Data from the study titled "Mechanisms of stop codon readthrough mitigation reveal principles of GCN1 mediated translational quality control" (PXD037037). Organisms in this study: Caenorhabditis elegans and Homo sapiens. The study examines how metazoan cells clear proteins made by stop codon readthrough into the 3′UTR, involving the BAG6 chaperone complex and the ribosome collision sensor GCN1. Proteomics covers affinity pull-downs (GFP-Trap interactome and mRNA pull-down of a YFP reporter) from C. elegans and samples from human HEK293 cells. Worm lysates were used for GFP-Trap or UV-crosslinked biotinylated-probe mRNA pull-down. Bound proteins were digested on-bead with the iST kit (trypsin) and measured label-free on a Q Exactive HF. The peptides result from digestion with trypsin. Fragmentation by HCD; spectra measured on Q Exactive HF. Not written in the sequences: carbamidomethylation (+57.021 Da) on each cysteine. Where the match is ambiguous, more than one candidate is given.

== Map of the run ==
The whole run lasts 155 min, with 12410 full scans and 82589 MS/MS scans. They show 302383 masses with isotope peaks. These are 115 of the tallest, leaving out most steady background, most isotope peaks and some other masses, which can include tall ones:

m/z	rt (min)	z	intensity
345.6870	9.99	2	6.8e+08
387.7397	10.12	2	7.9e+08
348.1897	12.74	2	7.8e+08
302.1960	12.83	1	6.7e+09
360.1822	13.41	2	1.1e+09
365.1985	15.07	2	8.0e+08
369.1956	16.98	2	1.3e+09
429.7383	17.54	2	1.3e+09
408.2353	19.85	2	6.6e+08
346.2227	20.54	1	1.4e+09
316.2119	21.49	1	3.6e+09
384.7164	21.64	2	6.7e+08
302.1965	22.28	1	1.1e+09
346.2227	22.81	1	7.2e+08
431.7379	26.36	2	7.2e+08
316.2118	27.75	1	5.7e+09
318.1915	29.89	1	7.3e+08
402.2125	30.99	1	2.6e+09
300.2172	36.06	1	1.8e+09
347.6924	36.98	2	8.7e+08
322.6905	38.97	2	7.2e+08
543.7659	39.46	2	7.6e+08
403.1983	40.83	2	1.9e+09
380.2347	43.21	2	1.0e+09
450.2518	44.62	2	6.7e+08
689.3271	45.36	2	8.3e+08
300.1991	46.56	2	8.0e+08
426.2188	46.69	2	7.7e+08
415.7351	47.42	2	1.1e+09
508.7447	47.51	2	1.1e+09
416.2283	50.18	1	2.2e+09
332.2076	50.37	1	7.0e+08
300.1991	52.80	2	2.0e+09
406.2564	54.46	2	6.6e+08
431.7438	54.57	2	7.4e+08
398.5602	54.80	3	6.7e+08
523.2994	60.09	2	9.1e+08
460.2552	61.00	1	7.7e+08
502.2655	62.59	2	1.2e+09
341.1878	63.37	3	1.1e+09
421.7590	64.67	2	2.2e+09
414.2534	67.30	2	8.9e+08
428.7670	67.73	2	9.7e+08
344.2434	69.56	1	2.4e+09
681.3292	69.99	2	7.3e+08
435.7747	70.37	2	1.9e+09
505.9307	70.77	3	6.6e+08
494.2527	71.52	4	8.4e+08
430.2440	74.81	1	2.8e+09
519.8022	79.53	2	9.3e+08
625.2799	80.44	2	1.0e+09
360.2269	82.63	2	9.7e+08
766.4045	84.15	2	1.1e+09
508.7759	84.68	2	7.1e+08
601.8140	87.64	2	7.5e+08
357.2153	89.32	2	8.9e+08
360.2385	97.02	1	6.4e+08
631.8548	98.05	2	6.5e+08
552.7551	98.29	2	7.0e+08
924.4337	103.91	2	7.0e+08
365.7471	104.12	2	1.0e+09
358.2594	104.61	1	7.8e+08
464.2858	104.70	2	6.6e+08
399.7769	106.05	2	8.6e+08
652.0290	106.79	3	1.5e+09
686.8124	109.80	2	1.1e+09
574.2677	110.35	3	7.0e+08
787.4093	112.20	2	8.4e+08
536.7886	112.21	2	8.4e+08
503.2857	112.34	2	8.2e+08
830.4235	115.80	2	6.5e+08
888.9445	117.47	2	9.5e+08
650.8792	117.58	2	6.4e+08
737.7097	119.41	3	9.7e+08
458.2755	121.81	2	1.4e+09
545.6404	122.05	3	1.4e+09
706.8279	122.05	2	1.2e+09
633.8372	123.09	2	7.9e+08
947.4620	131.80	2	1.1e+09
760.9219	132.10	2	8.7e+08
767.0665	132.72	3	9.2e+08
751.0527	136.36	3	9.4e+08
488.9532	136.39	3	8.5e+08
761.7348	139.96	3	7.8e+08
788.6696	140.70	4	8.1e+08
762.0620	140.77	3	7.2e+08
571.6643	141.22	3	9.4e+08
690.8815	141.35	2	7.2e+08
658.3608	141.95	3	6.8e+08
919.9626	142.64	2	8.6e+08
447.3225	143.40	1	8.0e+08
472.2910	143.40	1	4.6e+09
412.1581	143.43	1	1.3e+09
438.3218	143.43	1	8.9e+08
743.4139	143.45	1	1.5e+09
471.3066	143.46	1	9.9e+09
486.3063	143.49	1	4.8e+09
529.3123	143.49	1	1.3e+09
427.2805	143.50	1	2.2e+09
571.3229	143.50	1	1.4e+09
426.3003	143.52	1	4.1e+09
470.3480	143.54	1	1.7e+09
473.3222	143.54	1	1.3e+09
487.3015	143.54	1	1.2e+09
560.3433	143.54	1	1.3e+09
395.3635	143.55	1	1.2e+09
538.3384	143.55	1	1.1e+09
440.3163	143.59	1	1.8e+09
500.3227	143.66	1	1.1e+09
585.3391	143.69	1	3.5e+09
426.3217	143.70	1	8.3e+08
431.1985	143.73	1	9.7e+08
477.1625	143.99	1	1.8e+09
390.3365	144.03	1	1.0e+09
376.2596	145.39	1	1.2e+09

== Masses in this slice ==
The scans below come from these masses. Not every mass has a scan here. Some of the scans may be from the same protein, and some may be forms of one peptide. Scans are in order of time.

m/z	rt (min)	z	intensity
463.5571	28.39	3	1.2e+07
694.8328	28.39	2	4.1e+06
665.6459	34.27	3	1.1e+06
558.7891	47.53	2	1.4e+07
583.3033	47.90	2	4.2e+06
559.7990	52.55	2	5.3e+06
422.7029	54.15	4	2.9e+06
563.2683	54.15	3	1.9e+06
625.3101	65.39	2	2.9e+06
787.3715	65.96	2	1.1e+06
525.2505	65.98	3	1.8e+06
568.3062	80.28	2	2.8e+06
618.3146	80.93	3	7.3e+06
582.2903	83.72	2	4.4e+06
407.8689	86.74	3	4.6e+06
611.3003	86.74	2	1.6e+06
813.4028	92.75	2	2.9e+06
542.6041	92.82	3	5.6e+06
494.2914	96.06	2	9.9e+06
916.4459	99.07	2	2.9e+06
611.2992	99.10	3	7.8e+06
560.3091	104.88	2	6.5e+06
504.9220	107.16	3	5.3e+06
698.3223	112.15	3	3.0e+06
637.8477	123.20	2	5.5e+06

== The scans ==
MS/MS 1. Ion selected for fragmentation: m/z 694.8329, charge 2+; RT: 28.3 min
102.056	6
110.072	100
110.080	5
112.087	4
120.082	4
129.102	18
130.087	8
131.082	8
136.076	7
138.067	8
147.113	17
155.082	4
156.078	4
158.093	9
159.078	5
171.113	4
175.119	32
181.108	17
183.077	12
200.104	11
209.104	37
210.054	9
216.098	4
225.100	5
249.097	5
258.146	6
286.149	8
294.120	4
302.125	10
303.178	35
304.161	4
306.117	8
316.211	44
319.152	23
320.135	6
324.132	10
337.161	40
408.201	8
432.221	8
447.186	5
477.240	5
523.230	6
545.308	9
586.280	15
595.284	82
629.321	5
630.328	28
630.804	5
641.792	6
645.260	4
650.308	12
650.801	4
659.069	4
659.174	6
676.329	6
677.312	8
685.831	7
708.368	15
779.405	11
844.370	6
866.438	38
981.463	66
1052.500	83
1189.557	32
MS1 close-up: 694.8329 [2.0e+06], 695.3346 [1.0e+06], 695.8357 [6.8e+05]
What each peak is:
102.056: imm E
110.072: imm H
112.087: imm R-NH3
131.082: int. SA-CO
136.076: imm Y
158.093: y1-NH3
159.078: int. SA
175.119: y1
181.108: int. HA-CO
183.077: b2-NH3
200.104: b2
209.104: int. HA
286.149: y2-NH3
303.178: y2
319.152: b3-H2O
320.135: b3-NH3
324.132: int. HAD
337.161: b3
408.201: b4
432.221: y3
523.230: b5
545.308: y4
586.280: y10-H2O++
595.284: y10++
650.308: y11-H2O++
650.801: y11-NH3++
685.831: precursor-H2O++
708.368: y5
779.405: y6
866.438: y7
981.463: y8
1052.500: y9
1189.557: y10
Ranking:
  AQHADSAYIEQR | 99%
From: Spectrin beta chain (sma-1, G5EFW3)

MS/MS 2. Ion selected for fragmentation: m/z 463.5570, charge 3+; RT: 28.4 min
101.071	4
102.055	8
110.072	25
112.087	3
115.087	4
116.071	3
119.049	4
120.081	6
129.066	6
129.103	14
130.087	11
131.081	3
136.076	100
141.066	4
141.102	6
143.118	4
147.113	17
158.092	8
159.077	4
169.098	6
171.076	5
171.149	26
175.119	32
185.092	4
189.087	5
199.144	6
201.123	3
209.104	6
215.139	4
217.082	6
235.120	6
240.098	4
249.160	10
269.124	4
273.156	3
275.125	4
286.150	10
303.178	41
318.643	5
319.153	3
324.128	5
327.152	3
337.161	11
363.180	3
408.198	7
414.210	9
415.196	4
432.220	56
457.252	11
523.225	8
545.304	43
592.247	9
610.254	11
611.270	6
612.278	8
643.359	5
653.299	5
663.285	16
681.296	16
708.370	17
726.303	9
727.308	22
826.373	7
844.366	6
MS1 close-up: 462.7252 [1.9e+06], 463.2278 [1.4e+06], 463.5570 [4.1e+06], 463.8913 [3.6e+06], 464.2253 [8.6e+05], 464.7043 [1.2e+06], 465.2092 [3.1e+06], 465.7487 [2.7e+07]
The same neutral mass as scan 1, in a different charge state and at about the same time. Shared peaks include that scan's b3, b4, b5, y1, y2, y3, y4 and y5.
What each peak is:
101.071: imm Q
102.055: imm E
110.072: imm H
112.087: imm R-NH3
131.081: int. SA-CO
136.076: imm Y
141.066: int. SA-H2O
158.092: y1-NH3
159.077: int. SA
175.119: y1
209.104: int. HA
273.156: y4++
286.150: y2-NH3
303.178: y2
319.153: b3-H2O
324.128: int. HAD
337.161: b3
408.198: b4
414.210: y3-H2O
415.196: y3-NH3
432.220: y3
523.225: b5
545.304: y4
592.247: b6-H2O
610.254: b6
653.299: a7
663.285: b7-H2O
681.296: b7
708.370: y5
844.366: b8
Ranking:
  AQHADSAYIEQR | 99%
From: Spectrin beta chain (sma-1, G5EFW3)

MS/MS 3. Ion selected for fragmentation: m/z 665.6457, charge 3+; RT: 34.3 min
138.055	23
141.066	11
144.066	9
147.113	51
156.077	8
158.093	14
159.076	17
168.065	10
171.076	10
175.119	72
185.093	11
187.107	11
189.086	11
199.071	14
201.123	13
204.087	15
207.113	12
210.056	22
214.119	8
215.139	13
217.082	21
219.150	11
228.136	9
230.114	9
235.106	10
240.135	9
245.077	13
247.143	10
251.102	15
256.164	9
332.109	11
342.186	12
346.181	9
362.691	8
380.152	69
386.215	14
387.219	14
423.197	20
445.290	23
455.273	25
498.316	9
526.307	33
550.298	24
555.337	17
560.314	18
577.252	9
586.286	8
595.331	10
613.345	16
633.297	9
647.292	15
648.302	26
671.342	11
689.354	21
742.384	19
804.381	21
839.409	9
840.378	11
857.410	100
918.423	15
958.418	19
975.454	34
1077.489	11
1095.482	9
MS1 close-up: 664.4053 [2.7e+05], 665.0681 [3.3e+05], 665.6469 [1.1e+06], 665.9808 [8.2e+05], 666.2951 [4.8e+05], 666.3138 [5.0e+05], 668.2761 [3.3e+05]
What each peak is:
141.066: int. AS-H2O
147.113: y1
159.076: int. AS
189.086: int. SE-CO
199.071: int. SE-H2O
217.082: int. SE
228.136: b4++
245.077: int. ED
256.164: int. ALA
332.109: int. SED
342.186: b3
362.691: b7-H2O++
445.290: y4
455.273: b4
498.316: a5
526.307: b5
560.314: y5
595.331: b6-H2O
613.345: b6
671.342: y6-H2O
689.354: y6
742.384: b7
804.381: y7
839.409: b8-H2O
840.378: b8-NH3
857.410: b8
918.423: y8
958.418: y9-NH3
975.454: y9
1077.489: b10
Ranking:
  RNALASEDYGNDEDAARK | 99%
From: Spectrin beta chain (sma-1, G5EFW3)

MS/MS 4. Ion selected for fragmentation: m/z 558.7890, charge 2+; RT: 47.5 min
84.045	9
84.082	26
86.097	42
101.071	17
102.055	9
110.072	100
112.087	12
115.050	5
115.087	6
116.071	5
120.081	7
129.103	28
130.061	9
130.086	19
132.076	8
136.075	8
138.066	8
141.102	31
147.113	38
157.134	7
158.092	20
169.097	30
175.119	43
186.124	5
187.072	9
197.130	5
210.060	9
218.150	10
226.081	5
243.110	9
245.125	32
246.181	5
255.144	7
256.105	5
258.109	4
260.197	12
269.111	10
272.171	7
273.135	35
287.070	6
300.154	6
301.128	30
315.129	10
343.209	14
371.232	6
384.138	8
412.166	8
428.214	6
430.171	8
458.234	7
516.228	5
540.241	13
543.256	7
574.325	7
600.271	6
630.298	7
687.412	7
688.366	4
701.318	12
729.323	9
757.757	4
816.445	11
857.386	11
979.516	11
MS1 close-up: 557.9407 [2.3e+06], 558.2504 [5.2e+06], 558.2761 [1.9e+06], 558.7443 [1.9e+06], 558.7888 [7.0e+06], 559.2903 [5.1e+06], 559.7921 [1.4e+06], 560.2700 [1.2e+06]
What each peak is:
84.045: imm E-H2O
84.082: imm K-NH3
86.097: imm L/I
101.071: imm Q
102.055: imm E
110.072: imm H
129.103: y1-H2O
130.086: y1-NH3
136.075: imm Y
147.113: y1
187.072: int. GE
258.109: int. EQ
260.197: y2
273.135: a2
300.154: int. ELG
301.128: b2
315.129: int. GEQ
371.232: y3-NH3
412.166: b3-H2O
428.214: int. LGEQ
430.171: b3
543.256: b4
574.325: y5
600.271: b5
687.412: y6
729.323: b6
816.445: y7
857.386: b7
979.516: y8
Ranking:
  HYELGEQIK | 99%
From: Spectrin beta chain (sma-1, G5EFW3)

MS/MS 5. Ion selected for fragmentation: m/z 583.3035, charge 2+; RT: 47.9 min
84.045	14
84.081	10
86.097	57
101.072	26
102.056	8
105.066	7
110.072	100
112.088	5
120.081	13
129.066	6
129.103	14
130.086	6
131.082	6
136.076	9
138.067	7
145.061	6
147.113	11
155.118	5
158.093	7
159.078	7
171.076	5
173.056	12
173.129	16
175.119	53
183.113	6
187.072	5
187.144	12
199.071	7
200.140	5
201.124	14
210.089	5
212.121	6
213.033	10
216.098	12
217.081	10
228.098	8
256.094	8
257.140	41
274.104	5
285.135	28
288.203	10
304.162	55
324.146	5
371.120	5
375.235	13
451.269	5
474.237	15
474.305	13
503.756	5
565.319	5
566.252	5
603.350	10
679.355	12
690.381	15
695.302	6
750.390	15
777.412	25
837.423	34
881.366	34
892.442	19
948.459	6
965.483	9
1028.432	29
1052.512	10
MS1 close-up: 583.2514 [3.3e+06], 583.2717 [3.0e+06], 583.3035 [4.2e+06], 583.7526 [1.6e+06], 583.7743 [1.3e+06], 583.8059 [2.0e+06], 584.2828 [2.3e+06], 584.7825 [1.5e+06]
What each peak is:
84.045: imm Q-NH3
86.097: imm L/I
101.072: imm Q
112.088: imm R-NH3
136.076: imm Y
158.093: y1-NH3
173.129: a2
175.119: y1
183.113: b2-H2O
201.124: b2
288.203: y2
451.269: y3
474.237: y8-H2O++
679.355: y5
750.390: y6
837.423: y7
948.459: y8-NH3
965.483: y8
1052.512: y9
Ranking:
  LSQSANNYIR | 99%
From: Spectrin beta chain (sma-1, G5EFW3)

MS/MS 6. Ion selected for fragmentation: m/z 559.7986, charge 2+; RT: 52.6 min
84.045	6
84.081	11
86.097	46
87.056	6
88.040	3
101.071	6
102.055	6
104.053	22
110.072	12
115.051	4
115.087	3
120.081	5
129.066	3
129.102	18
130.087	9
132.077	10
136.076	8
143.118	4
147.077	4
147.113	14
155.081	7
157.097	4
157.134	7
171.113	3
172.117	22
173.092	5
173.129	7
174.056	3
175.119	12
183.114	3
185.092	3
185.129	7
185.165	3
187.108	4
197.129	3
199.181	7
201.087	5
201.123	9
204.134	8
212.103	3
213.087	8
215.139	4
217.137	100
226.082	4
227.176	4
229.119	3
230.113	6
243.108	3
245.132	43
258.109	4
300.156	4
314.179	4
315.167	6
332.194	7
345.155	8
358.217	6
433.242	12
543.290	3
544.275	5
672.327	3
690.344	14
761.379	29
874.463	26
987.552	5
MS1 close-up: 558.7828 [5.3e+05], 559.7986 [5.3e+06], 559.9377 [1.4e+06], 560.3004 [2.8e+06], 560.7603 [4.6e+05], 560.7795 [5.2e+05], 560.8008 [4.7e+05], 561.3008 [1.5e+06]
What each peak is:
84.045: imm E-H2O
84.081: imm K-NH3
86.097: imm L/I
101.071: imm Q
102.055: imm E
104.053: imm M
129.102: y1-H2O
130.087: y1-NH3
147.113: y1
157.134: int. LA-CO
173.092: int. AE-CO
185.129: int. LA
187.108: y2-NH3
199.181: int. LL-CO
201.087: int. AE
204.134: y2
212.103: int. QT-H2O
217.137: a2
227.176: int. LL
230.113: int. QT
245.132: b2
258.109: int. EQ
315.167: y3-NH3
332.194: y3
358.217: b3
433.242: y4
543.290: y5-H2O
544.275: y5-NH3
672.327: y6-H2O
690.344: y6
761.379: y7
874.463: y8
987.552: y9
Ranking:
  MLLAEQTQGK | 99%
From: Spectrin beta chain (sma-1, G5EFW3)

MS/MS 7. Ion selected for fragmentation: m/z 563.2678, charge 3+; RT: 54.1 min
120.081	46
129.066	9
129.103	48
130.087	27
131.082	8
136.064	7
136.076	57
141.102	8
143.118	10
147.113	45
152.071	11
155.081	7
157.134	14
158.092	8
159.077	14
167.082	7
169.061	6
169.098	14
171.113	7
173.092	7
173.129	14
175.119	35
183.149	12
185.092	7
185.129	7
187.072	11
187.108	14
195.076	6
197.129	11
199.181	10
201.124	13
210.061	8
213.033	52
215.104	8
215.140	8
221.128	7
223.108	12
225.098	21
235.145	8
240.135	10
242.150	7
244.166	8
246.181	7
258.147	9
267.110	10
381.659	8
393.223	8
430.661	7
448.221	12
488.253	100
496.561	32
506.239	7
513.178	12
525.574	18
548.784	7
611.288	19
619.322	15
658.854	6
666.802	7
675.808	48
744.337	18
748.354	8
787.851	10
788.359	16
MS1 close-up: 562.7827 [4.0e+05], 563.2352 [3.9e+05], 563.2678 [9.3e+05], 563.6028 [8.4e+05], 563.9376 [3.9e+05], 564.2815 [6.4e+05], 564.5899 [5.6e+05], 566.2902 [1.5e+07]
What each peak is:
120.081: imm F
158.092: y1-NH3
173.129: a2
175.119: y1
201.124: b2
393.223: y3
488.253: y8++
496.561: y12+++
513.178: int. HEMD
525.574: y13+++
611.288: y10++
619.322: y5
666.802: y11-H2O++
675.808: y11++
744.337: y12++
748.354: y6
787.851: y13++
788.359: y13++ isotope
Ranking:
  LSHEMDAREPEFAR | 99%
From: Spectrin beta chain (sma-1, G5EFW3)

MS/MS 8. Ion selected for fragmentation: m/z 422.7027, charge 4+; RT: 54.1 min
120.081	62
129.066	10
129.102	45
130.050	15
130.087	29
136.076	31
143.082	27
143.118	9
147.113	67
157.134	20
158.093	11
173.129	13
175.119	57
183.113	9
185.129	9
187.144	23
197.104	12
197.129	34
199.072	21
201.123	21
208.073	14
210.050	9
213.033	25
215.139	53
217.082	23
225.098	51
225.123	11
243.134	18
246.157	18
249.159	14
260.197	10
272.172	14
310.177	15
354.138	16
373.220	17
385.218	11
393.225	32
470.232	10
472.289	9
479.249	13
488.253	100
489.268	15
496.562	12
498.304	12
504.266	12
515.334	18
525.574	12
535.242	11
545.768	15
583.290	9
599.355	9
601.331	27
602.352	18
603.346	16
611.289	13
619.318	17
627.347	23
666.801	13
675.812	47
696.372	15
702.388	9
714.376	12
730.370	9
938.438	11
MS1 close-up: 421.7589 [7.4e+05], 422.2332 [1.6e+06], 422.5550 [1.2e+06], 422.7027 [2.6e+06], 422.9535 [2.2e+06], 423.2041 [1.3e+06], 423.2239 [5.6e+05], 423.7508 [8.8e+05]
The same neutral mass as scan 7, in a different charge state and at about the same time. Shared peaks include that scan's y1, y3, y5, y8++, y10++, y11++, y12+++ and y13+++.
What each peak is:
120.081: imm F
158.093: y1-NH3
173.129: a2
175.119: y1
183.113: b2-H2O
201.123: b2
246.157: y2
393.225: y3
479.249: y8-H2O++
488.253: y8++
496.562: y12+++
525.574: y13+++
535.242: b9++
545.768: y9++
611.289: y10++
619.318: y5
666.801: y11-H2O++
675.812: y11++
Ranking:
  LSHEMDAREPEFAR | 99%
From: Spectrin beta chain (sma-1, G5EFW3)

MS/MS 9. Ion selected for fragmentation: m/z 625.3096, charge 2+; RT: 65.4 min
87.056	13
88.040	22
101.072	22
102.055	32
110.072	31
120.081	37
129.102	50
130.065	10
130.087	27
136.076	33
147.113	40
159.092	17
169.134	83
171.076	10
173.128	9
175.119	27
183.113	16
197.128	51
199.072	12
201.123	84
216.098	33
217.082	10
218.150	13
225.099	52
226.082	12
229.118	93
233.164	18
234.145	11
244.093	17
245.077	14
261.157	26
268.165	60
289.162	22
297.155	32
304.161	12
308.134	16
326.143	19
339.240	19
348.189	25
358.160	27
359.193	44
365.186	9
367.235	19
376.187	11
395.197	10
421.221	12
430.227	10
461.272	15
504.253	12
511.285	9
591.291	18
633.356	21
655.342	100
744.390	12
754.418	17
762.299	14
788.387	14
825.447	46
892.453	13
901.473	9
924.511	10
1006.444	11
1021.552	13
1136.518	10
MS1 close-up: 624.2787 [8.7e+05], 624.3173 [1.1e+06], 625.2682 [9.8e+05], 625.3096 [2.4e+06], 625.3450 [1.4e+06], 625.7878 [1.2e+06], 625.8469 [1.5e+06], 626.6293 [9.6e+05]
What each peak is:
87.056: imm N
88.040: imm D
101.072: imm Q
102.055: imm E
129.102: y1-H2O
130.087: y1-NH3
147.113: y1
201.123: a2
229.118: b2
234.145: y2
348.189: y3
358.160: b3
461.272: y4
633.356: y6
744.390: y7-NH3
892.453: y8
1136.518: y10
Ranking:
  LDEMQTALNSK | 99%
From: Spectrin beta chain (sma-1, G5EFW3)

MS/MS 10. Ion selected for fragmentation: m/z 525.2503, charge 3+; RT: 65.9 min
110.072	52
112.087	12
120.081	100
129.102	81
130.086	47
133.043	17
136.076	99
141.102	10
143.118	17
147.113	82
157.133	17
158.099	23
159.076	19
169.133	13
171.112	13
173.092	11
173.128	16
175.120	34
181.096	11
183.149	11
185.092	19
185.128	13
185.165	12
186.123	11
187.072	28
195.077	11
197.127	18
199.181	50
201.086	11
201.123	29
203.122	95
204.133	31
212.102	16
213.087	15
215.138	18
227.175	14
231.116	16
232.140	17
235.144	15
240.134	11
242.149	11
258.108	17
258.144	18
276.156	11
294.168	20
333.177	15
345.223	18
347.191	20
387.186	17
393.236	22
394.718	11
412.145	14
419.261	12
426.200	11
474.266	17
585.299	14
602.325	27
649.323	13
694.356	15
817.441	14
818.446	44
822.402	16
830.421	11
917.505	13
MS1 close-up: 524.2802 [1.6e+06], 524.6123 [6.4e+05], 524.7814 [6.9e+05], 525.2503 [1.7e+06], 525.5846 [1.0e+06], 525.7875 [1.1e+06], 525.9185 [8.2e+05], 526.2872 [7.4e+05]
What each peak is:
112.087: imm R-NH3
133.043: imm C(cam)
136.076: imm Y
175.120: y1
232.140: y2
345.223: y3
474.266: y4
585.299: y5-NH3
602.325: y5
649.323: b5
Ranking:
  KYEVEYCQELGR | 98%
From: Spectrin beta chain (sma-1, G5EFW3)

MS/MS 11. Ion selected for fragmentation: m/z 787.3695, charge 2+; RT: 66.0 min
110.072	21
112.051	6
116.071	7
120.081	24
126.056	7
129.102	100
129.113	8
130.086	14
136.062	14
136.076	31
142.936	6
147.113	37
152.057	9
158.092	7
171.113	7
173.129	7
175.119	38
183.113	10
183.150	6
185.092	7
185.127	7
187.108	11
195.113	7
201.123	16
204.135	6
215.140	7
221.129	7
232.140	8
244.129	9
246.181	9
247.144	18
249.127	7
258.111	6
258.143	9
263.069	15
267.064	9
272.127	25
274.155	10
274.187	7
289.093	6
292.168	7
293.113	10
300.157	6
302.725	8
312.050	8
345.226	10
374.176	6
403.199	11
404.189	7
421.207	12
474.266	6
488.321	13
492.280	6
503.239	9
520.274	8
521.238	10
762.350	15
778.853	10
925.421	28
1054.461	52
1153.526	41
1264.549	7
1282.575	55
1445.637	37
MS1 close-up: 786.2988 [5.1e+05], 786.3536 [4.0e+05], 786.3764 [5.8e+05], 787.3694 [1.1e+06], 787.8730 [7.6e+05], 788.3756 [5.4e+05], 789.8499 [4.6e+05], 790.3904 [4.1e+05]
The same neutral mass as scan 10, in a different charge state and at about the same time. Recurring here: that scan's y1, y2, y3 and y4.
What each peak is:
129.113: imm R
136.076: imm Y
158.092: y1-NH3
171.113: int. LG
175.119: y1
232.140: y2
274.155: b2-H2O
292.168: b2
293.113: int. YE
300.157: int. ELG
345.226: y3
403.199: b3-H2O
421.207: b3
474.266: y4
492.280: a4
520.274: b4
762.350: y6
778.853: precursor-NH3++
925.421: y7
1054.461: y8
1153.526: y9
1264.549: y10-H2O
1282.575: y10
1445.637: y11
Ranking:
  KYEVEYCQELGR | 99%
From: Spectrin beta chain (sma-1, G5EFW3)

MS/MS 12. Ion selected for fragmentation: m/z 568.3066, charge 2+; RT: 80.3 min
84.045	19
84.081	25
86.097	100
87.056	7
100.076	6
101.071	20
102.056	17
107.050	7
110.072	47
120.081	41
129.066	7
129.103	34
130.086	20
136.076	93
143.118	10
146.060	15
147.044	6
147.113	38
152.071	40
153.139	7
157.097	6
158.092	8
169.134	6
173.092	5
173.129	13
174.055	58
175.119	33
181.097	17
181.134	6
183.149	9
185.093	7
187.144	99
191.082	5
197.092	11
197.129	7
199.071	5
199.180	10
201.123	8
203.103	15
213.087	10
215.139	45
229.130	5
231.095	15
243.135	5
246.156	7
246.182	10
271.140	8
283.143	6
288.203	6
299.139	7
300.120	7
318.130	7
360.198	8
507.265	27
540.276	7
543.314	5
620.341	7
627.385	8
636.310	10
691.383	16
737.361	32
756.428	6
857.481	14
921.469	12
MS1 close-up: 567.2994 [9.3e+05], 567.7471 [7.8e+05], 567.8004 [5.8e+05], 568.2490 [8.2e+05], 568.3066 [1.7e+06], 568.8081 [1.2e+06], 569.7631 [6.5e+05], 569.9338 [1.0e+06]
What each peak is:
84.045: imm E-H2O
84.081: imm K-NH3
86.097: imm L/I
87.056: imm N
102.056: imm E
129.103: y1-H2O
130.086: y1-NH3
147.113: y1
187.144: a2
197.129: b2-H2O
215.139: b2
246.182: y2
507.265: y4
620.341: y5
627.385: y6-CH4SO
691.383: y6
756.428: y7-CH4SO
921.469: y8
Ranking:
  TLTEALNM(ox)VK | 99%
From: Spectrin beta chain (sma-1, G5EFW3)

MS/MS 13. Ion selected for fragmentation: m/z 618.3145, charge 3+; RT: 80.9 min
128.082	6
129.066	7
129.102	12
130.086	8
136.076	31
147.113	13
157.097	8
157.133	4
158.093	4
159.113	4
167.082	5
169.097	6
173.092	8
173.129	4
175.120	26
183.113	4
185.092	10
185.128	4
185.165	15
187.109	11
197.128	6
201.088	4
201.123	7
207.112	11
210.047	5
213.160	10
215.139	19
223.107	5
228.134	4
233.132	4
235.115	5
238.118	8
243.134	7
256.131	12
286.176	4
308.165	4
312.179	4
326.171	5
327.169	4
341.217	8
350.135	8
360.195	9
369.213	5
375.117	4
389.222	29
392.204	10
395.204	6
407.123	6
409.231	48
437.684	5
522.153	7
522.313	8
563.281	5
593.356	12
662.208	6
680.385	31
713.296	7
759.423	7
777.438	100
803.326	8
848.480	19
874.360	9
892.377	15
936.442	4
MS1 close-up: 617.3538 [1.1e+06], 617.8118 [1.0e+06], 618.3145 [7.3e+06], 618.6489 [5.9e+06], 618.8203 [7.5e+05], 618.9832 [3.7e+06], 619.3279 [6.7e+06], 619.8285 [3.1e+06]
What each peak is:
157.097: int. PS-CO
157.133: int. AL-CO
158.093: y1-NH3
167.082: int. PS-H2O
169.097: int. AP
175.120: y1
185.092: int. PS
185.128: int. AL
185.165: a2
213.160: b2
238.118: int. APS-H2O
256.131: int. APS
312.179: y2
327.169: int. APSA
360.195: b3
369.213: int. LAPS
375.117: int. SGDD
389.222: y7++
392.204: y3-NH3
407.123: int. M(ox)SGD
409.231: y3
522.313: y4
593.356: y5
680.385: y6
759.423: y7-H2O
777.438: y7
803.326: b8-H2O
848.480: y8
874.360: b9-H2O
892.377: b9
Ranking:
  LVM(ox)SGDDSALAPSAIPHR | 99%
From: Spectrin beta chain (sma-1, G5EFW3)

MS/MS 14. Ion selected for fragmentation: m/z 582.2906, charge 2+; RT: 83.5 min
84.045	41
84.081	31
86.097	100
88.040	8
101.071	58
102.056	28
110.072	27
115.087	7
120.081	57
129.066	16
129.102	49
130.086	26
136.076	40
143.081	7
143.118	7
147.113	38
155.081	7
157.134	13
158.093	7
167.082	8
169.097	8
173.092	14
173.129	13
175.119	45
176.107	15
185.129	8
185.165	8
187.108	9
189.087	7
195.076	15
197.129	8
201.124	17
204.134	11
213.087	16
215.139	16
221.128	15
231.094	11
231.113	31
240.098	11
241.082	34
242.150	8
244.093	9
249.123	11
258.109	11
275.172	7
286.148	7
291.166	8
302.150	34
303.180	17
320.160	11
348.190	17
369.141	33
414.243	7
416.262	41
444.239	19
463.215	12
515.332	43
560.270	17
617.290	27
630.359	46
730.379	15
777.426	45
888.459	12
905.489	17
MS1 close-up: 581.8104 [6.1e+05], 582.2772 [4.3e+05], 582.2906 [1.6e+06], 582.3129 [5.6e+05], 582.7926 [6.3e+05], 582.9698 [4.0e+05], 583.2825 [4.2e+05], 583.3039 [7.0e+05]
What each peak is:
84.045: imm E-H2O
86.097: imm L/I
88.040: imm D
101.071: imm Q
102.056: a1
120.081: imm F
158.093: y1-NH3
175.119: y1
240.098: int. EQ-H2O
241.082: b2-H2O
242.150: int. LQ
258.109: int. EQ
286.148: y2-NH3
303.180: y2
369.141: b3-H2O
416.262: y3
444.239: y7-H2O++
515.332: y4
630.359: y5
777.426: y6
888.459: y7-NH3
905.489: y7
Ranking:
  EEQFDVLQR | 99%
From: Spectrin beta chain (sma-1, G5EFW3)

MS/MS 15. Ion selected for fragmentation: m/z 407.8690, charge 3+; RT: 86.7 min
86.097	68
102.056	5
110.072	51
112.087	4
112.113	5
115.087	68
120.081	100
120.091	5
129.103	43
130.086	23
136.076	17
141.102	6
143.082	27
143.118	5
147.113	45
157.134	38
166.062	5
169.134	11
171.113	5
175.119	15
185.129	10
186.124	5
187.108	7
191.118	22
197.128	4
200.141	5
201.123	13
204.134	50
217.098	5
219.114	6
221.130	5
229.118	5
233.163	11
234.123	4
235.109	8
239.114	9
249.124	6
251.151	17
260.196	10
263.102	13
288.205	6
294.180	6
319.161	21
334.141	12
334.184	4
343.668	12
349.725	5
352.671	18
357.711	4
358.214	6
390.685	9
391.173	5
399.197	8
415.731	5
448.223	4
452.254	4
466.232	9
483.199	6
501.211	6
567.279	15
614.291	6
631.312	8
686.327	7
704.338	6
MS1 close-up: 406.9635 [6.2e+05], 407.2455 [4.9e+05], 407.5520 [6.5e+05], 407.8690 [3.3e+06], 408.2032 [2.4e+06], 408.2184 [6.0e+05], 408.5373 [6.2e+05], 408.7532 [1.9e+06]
What each peak is:
86.097: imm L/I
110.072: imm H
115.087: a2
120.081: imm F
129.103: y1-H2O
130.086: y1-NH3
143.082: b2
147.113: y1
186.124: y2-H2O
187.108: y2-NH3
191.118: int. AF-CO
201.123: int. DL-CO
204.134: y2
219.114: int. AF
221.130: int. TF-CO
229.118: int. DL
235.109: int. FD-CO
239.114: int. HT
249.124: int. TF
251.151: int. LH
263.102: int. FD
319.161: y3
334.141: int. AFD
343.668: y6-H2O++
352.671: y6++
448.223: y4-H2O
466.232: y4
501.211: int. HTFN(deam)
567.279: y5
686.327: y6-H2O
704.338: y6
Ranking:
  AAFDLHTFN(deam)GK | 99%
From: Spectrin beta chain (sma-1, G5EFW3)

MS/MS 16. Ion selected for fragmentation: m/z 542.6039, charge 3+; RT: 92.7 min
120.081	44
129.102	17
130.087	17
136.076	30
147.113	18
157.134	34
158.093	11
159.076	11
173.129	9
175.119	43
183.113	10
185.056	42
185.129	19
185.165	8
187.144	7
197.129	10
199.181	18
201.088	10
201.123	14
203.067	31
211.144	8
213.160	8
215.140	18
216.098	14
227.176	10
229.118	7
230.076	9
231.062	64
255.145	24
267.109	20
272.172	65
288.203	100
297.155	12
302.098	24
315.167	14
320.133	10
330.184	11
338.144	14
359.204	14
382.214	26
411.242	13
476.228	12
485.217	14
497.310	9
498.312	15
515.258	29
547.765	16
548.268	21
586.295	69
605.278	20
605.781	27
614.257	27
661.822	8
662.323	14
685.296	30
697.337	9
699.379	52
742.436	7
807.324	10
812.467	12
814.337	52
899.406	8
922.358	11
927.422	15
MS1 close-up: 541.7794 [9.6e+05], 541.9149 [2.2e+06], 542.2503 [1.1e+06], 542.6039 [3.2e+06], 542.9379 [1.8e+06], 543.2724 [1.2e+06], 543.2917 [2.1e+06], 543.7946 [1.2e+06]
What each peak is:
120.081: imm F
158.093: y1-NH3
175.119: y1
255.145: y2-NH3
267.109: b2
272.172: y2
320.133: b3-H2O
338.144: b3
485.217: b4
515.258: y4
586.295: y5
614.257: b5
685.296: b6
699.379: y6
812.467: y7
814.337: b7
927.422: b8
Ranking:
  HEAFEAEIIANEPR | 99%
From: Spectrin beta chain (sma-1, G5EFW3)

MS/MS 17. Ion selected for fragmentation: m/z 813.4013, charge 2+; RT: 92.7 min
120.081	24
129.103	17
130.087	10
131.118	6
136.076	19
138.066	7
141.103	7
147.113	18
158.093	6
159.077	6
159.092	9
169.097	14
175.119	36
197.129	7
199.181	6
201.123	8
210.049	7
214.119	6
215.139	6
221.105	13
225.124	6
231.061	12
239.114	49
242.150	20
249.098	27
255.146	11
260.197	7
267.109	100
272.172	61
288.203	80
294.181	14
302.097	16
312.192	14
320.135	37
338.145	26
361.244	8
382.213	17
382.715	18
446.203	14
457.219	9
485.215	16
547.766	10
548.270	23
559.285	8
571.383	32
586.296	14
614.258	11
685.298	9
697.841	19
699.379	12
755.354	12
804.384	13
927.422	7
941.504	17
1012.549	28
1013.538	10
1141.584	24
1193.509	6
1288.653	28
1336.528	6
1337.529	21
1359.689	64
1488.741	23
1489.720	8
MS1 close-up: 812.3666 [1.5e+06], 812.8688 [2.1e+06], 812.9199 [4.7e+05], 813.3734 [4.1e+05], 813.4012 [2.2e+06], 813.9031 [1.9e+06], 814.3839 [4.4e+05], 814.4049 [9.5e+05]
Same neutral mass as scan 16, in a different charge state and at about the same time. Shared peaks include that scan's b4, b5, b6, b8, y1, y2, y5 and y6.
What each peak is:
120.081: imm F
158.093: y1-NH3
175.119: y1
239.114: a2
249.098: b2-H2O
255.146: y2-NH3
267.109: b2
272.172: y2
320.135: b3-H2O
338.145: b3
457.219: a4
485.215: b4
586.296: y5
614.258: b5
685.298: b6
699.379: y6
927.422: b8
941.504: y8
1012.549: y9
1141.584: y10
1288.653: y11
1359.689: y12
1488.741: y13
Ranking:
  HEAFEAEIIANEPR | 99%
From: Spectrin beta chain (sma-1, G5EFW3)

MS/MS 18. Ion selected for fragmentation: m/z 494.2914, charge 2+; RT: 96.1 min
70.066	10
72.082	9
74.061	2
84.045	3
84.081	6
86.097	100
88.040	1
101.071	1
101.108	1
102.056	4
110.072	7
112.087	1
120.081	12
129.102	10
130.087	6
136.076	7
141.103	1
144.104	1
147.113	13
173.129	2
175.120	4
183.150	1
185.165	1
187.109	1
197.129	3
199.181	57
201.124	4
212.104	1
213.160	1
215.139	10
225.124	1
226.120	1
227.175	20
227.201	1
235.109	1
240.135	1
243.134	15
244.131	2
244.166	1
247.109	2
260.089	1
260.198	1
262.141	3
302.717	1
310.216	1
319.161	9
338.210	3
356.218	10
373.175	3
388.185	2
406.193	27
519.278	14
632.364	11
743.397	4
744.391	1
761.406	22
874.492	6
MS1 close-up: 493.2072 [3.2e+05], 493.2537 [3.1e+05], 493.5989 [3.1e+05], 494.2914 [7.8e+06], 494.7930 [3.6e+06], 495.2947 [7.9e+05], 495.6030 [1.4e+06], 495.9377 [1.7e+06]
What each peak is:
84.045: imm E-H2O
84.081: imm K-NH3
86.097: imm L/I
88.040: imm D
101.108: imm K
102.056: imm E
129.102: y1-H2O
130.087: y1-NH3
147.113: y1
173.129: int. IS-CO
199.181: a2
201.124: int. IS
215.139: int. LE-CO
225.124: int. LE-H2O
227.175: b2
243.134: int. LE
244.131: y2-H2O
260.089: int. SGD
262.141: y2
319.161: y3
338.210: b3-H2O
356.218: b3
373.175: int. ISGD
388.185: y4-H2O
406.193: y4
519.278: y5
632.364: y6
743.397: y7-H2O
761.406: y7
874.492: y8
Ranking:
  LLEIISGDK | 99%
From: Spectrin beta chain (sma-1, G5EFW3)

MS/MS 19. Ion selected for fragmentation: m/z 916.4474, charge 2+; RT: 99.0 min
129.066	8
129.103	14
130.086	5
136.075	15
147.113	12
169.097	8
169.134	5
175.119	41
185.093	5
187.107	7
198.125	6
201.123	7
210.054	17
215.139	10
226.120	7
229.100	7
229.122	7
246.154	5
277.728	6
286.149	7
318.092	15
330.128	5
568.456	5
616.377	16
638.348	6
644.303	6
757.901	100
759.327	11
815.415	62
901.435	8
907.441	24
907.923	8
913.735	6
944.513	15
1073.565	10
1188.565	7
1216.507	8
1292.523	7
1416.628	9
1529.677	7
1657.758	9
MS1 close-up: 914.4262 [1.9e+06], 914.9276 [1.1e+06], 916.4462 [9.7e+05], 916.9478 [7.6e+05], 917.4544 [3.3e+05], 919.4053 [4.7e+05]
What each peak is:
129.066: int. GA
175.119: y1
201.123: int. SL
286.149: y2-NH3
318.092: b3
616.377: y5
644.303: b6
757.901: y14++
759.327: b7
815.415: y15++
907.441: precursor-H2O++
907.923: precursor-NH3++
944.513: y9
1073.565: y10
1188.565: y11
1216.507: b12
1416.628: b14
1657.758: b16
Ranking:
  SDDLGRDEGAAESLLQR | 99%
From: Spectrin beta chain (sma-1, G5EFW3)

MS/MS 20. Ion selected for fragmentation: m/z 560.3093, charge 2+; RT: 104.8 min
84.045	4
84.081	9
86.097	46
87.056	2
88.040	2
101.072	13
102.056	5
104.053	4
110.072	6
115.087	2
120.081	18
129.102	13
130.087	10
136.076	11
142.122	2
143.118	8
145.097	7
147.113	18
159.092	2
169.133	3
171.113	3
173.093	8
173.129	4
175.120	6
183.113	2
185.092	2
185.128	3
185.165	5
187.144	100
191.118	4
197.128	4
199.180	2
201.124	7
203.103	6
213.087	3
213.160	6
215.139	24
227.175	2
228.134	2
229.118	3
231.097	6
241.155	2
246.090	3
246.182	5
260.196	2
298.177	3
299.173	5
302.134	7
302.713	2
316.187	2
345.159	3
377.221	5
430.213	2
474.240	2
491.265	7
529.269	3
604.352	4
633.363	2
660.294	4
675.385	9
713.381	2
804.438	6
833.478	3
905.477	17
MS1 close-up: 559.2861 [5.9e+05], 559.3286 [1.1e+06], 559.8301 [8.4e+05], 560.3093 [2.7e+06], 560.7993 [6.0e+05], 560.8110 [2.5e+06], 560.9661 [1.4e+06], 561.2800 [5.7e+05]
Against scan 12, the neutral mass is about 15.99 Da lighter. Shared peaks include scan 12's b2, y1 and y2. Moved by the same mass: scan 12's y4 to 491.265, y5 to 604.352, y6 to 675.385, y8 to 905.477.
What each peak is:
84.045: imm E-H2O
84.081: imm K-NH3
86.097: imm L/I
87.056: imm N
102.056: imm E
104.053: imm M
129.102: y1-H2O
130.087: y1-NH3
147.113: y1
185.128: int. AL
187.144: a2
197.128: b2-H2O
203.103: int. TE-CO
213.087: int. TE-H2O
215.139: b2
228.134: int. LN
231.097: int. TE
246.090: int. NM
246.182: y2
298.177: b3-H2O
299.173: int. ALN
302.134: int. TEA
316.187: b3
345.159: int. NMV
377.221: y3
430.213: int. ALNM
474.240: y4-NH3
491.265: y4
604.352: y5
675.385: y6
905.477: y8
Ranking:
  TLTEALNMVK | 99%
From: Spectrin beta chain (sma-1, G5EFW3)

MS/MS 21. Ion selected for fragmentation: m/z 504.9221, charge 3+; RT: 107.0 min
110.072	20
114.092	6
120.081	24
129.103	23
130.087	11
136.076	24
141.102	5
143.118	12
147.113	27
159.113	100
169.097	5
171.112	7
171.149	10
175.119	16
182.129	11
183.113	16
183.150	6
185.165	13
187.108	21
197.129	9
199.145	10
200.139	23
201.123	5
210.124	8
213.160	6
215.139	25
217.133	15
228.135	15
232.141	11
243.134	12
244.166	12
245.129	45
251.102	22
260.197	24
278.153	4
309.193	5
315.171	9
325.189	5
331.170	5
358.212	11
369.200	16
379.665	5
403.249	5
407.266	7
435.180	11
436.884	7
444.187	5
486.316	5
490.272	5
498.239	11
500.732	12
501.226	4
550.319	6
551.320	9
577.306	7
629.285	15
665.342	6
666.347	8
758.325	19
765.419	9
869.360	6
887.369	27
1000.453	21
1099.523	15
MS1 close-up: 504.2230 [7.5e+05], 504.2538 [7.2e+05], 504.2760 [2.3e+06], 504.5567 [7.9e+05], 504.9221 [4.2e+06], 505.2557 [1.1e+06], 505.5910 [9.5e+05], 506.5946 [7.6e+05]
What each peak is:
110.072: imm H
159.113: a2
169.097: b2-H2O
175.119: y1
187.108: b2
232.141: y2
369.200: y3
379.665: y6++
435.180: y7-H2O++
444.187: y7++
498.239: y4
500.732: y8++
629.285: y5
758.325: y6
869.360: y7-H2O
887.369: y7
1000.453: y8
1099.523: y9
Ranking:
  SVQVVLEEMEHGR | 99%
From: Spectrin beta chain (sma-1, G5EFW3)

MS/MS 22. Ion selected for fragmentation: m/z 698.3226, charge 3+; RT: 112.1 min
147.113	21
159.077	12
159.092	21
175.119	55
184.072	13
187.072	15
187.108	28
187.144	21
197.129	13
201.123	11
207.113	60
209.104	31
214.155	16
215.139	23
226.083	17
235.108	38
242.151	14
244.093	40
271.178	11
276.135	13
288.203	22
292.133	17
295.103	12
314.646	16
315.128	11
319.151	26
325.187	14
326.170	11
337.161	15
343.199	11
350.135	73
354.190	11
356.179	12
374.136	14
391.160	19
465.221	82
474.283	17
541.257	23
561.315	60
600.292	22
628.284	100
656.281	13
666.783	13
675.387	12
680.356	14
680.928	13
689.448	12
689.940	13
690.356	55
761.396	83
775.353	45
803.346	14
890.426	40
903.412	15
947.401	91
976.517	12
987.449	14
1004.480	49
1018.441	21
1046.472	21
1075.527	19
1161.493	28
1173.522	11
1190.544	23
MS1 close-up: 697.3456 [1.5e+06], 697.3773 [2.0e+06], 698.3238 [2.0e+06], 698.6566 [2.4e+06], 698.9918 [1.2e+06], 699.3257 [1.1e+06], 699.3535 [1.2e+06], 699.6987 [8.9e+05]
What each peak is:
159.077: int. DA-CO
159.092: imm W
175.119: y1
187.072: int. DA
209.104: b2
244.093: int. QD
271.178: y2-NH3
276.135: int. FQ
288.203: y2
314.646: b5++
315.128: int. QDA
319.151: b3-H2O
337.161: b3
391.160: int. FQD
465.221: b4
474.283: y3
561.315: y4
600.292: a5
628.284: b5
666.783: b11++
690.356: y5
761.396: y6
775.353: b6
903.412: b7
987.449: y8-NH3
1004.480: y8
1018.441: b8
1075.527: y9
1173.522: y10-NH3
1190.544: y10
Ranking:
  HAQQYFQDANEAESWIR | 99%
From: Spectrin beta chain (sma-1, G5EFW3)

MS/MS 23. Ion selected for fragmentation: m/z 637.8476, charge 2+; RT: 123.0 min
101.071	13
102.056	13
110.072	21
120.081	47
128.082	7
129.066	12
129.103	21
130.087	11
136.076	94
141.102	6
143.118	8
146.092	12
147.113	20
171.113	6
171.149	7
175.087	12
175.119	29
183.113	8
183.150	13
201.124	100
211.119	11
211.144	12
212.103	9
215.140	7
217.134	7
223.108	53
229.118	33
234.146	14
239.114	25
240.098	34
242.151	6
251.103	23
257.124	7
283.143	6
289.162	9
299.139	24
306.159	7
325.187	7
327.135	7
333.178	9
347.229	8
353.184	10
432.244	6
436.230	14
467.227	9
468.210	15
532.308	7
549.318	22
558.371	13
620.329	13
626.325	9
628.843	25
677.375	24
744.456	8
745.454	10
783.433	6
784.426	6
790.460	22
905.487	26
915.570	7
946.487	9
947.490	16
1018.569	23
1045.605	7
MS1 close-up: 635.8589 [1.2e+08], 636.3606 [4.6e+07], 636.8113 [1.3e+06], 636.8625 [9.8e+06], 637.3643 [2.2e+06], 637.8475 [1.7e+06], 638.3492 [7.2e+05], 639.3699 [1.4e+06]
What each peak is:
101.071: a1
120.081: imm F
175.119: y1
239.114: b2-H2O
240.098: b2-NH3
257.124: b2
289.162: y2
353.184: b3-NH3
436.230: y3
467.227: b4-H2O
468.210: b4-NH3
549.318: y4
628.843: precursor-H2O++
677.375: y5
790.460: y6
905.487: y7
1018.569: y8
Ranking:
  QQLDLQLFNR | 99%
From: Spectrin beta chain (sma-1, G5EFW3)

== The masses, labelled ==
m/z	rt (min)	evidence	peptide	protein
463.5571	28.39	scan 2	AQHADSAYIEQR	sma-1
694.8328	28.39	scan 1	AQHADSAYIEQR	sma-1
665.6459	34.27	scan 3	RNALASEDYGNDEDAARK	sma-1
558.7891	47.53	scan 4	HYELGEQIK	sma-1
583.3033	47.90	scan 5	LSQSANNYIR	sma-1
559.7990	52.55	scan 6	MLLAEQTQGK	sma-1
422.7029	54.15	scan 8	LSHEMDAREPEFAR	sma-1
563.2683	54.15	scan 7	LSHEMDAREPEFAR	sma-1
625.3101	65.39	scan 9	LDEMQTALNSK	sma-1
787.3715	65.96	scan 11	KYEVEYCQELGR	sma-1
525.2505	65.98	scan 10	KYEVEYCQELGR	sma-1
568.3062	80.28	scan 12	TLTEALNM(ox)VK	sma-1
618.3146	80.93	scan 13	LVM(ox)SGDDSALAPSAIPHR	sma-1
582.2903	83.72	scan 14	EEQFDVLQR	sma-1
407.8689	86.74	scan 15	AAFDLHTFN(deam)GK	sma-1
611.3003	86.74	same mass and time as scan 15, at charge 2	AAFDLHTFN(deam)GK	sma-1
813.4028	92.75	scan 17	HEAFEAEIIANEPR	sma-1
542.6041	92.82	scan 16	HEAFEAEIIANEPR	sma-1
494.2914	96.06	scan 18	LLEIISGDK	sma-1
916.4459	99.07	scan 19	SDDLGRDEGAAESLLQR	sma-1
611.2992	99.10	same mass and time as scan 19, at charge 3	SDDLGRDEGAAESLLQR	sma-1
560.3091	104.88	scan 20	TLTEALNMVK	sma-1
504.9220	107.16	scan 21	SVQVVLEEMEHGR	sma-1
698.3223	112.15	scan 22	HAQQYFQDANEAESWIR	sma-1
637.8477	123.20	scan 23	QQLDLQLFNR	sma-1

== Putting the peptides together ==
- Scans 1, 2, 3, 4, 5, 6, 7, 8, 9, 10, 11, 12, 13, 14, 15, 16, 17, 18, 19, 20, 21, 22 and 23: 18 peptides of Spectrin beta chain (sma-1, G5EFW3). These scans cover residues 191-199, 541-553, 688-697, 700-708, 841-857, 865-881, 1232-1241, 1281-1289, 1292-1303, 1342-1351, 1413-1424, 1472-1489, 1493-1506, 1573-1583, 1694-1703, 1789-1806, 2085-2095 and 2132-2145 of its 4166 residues.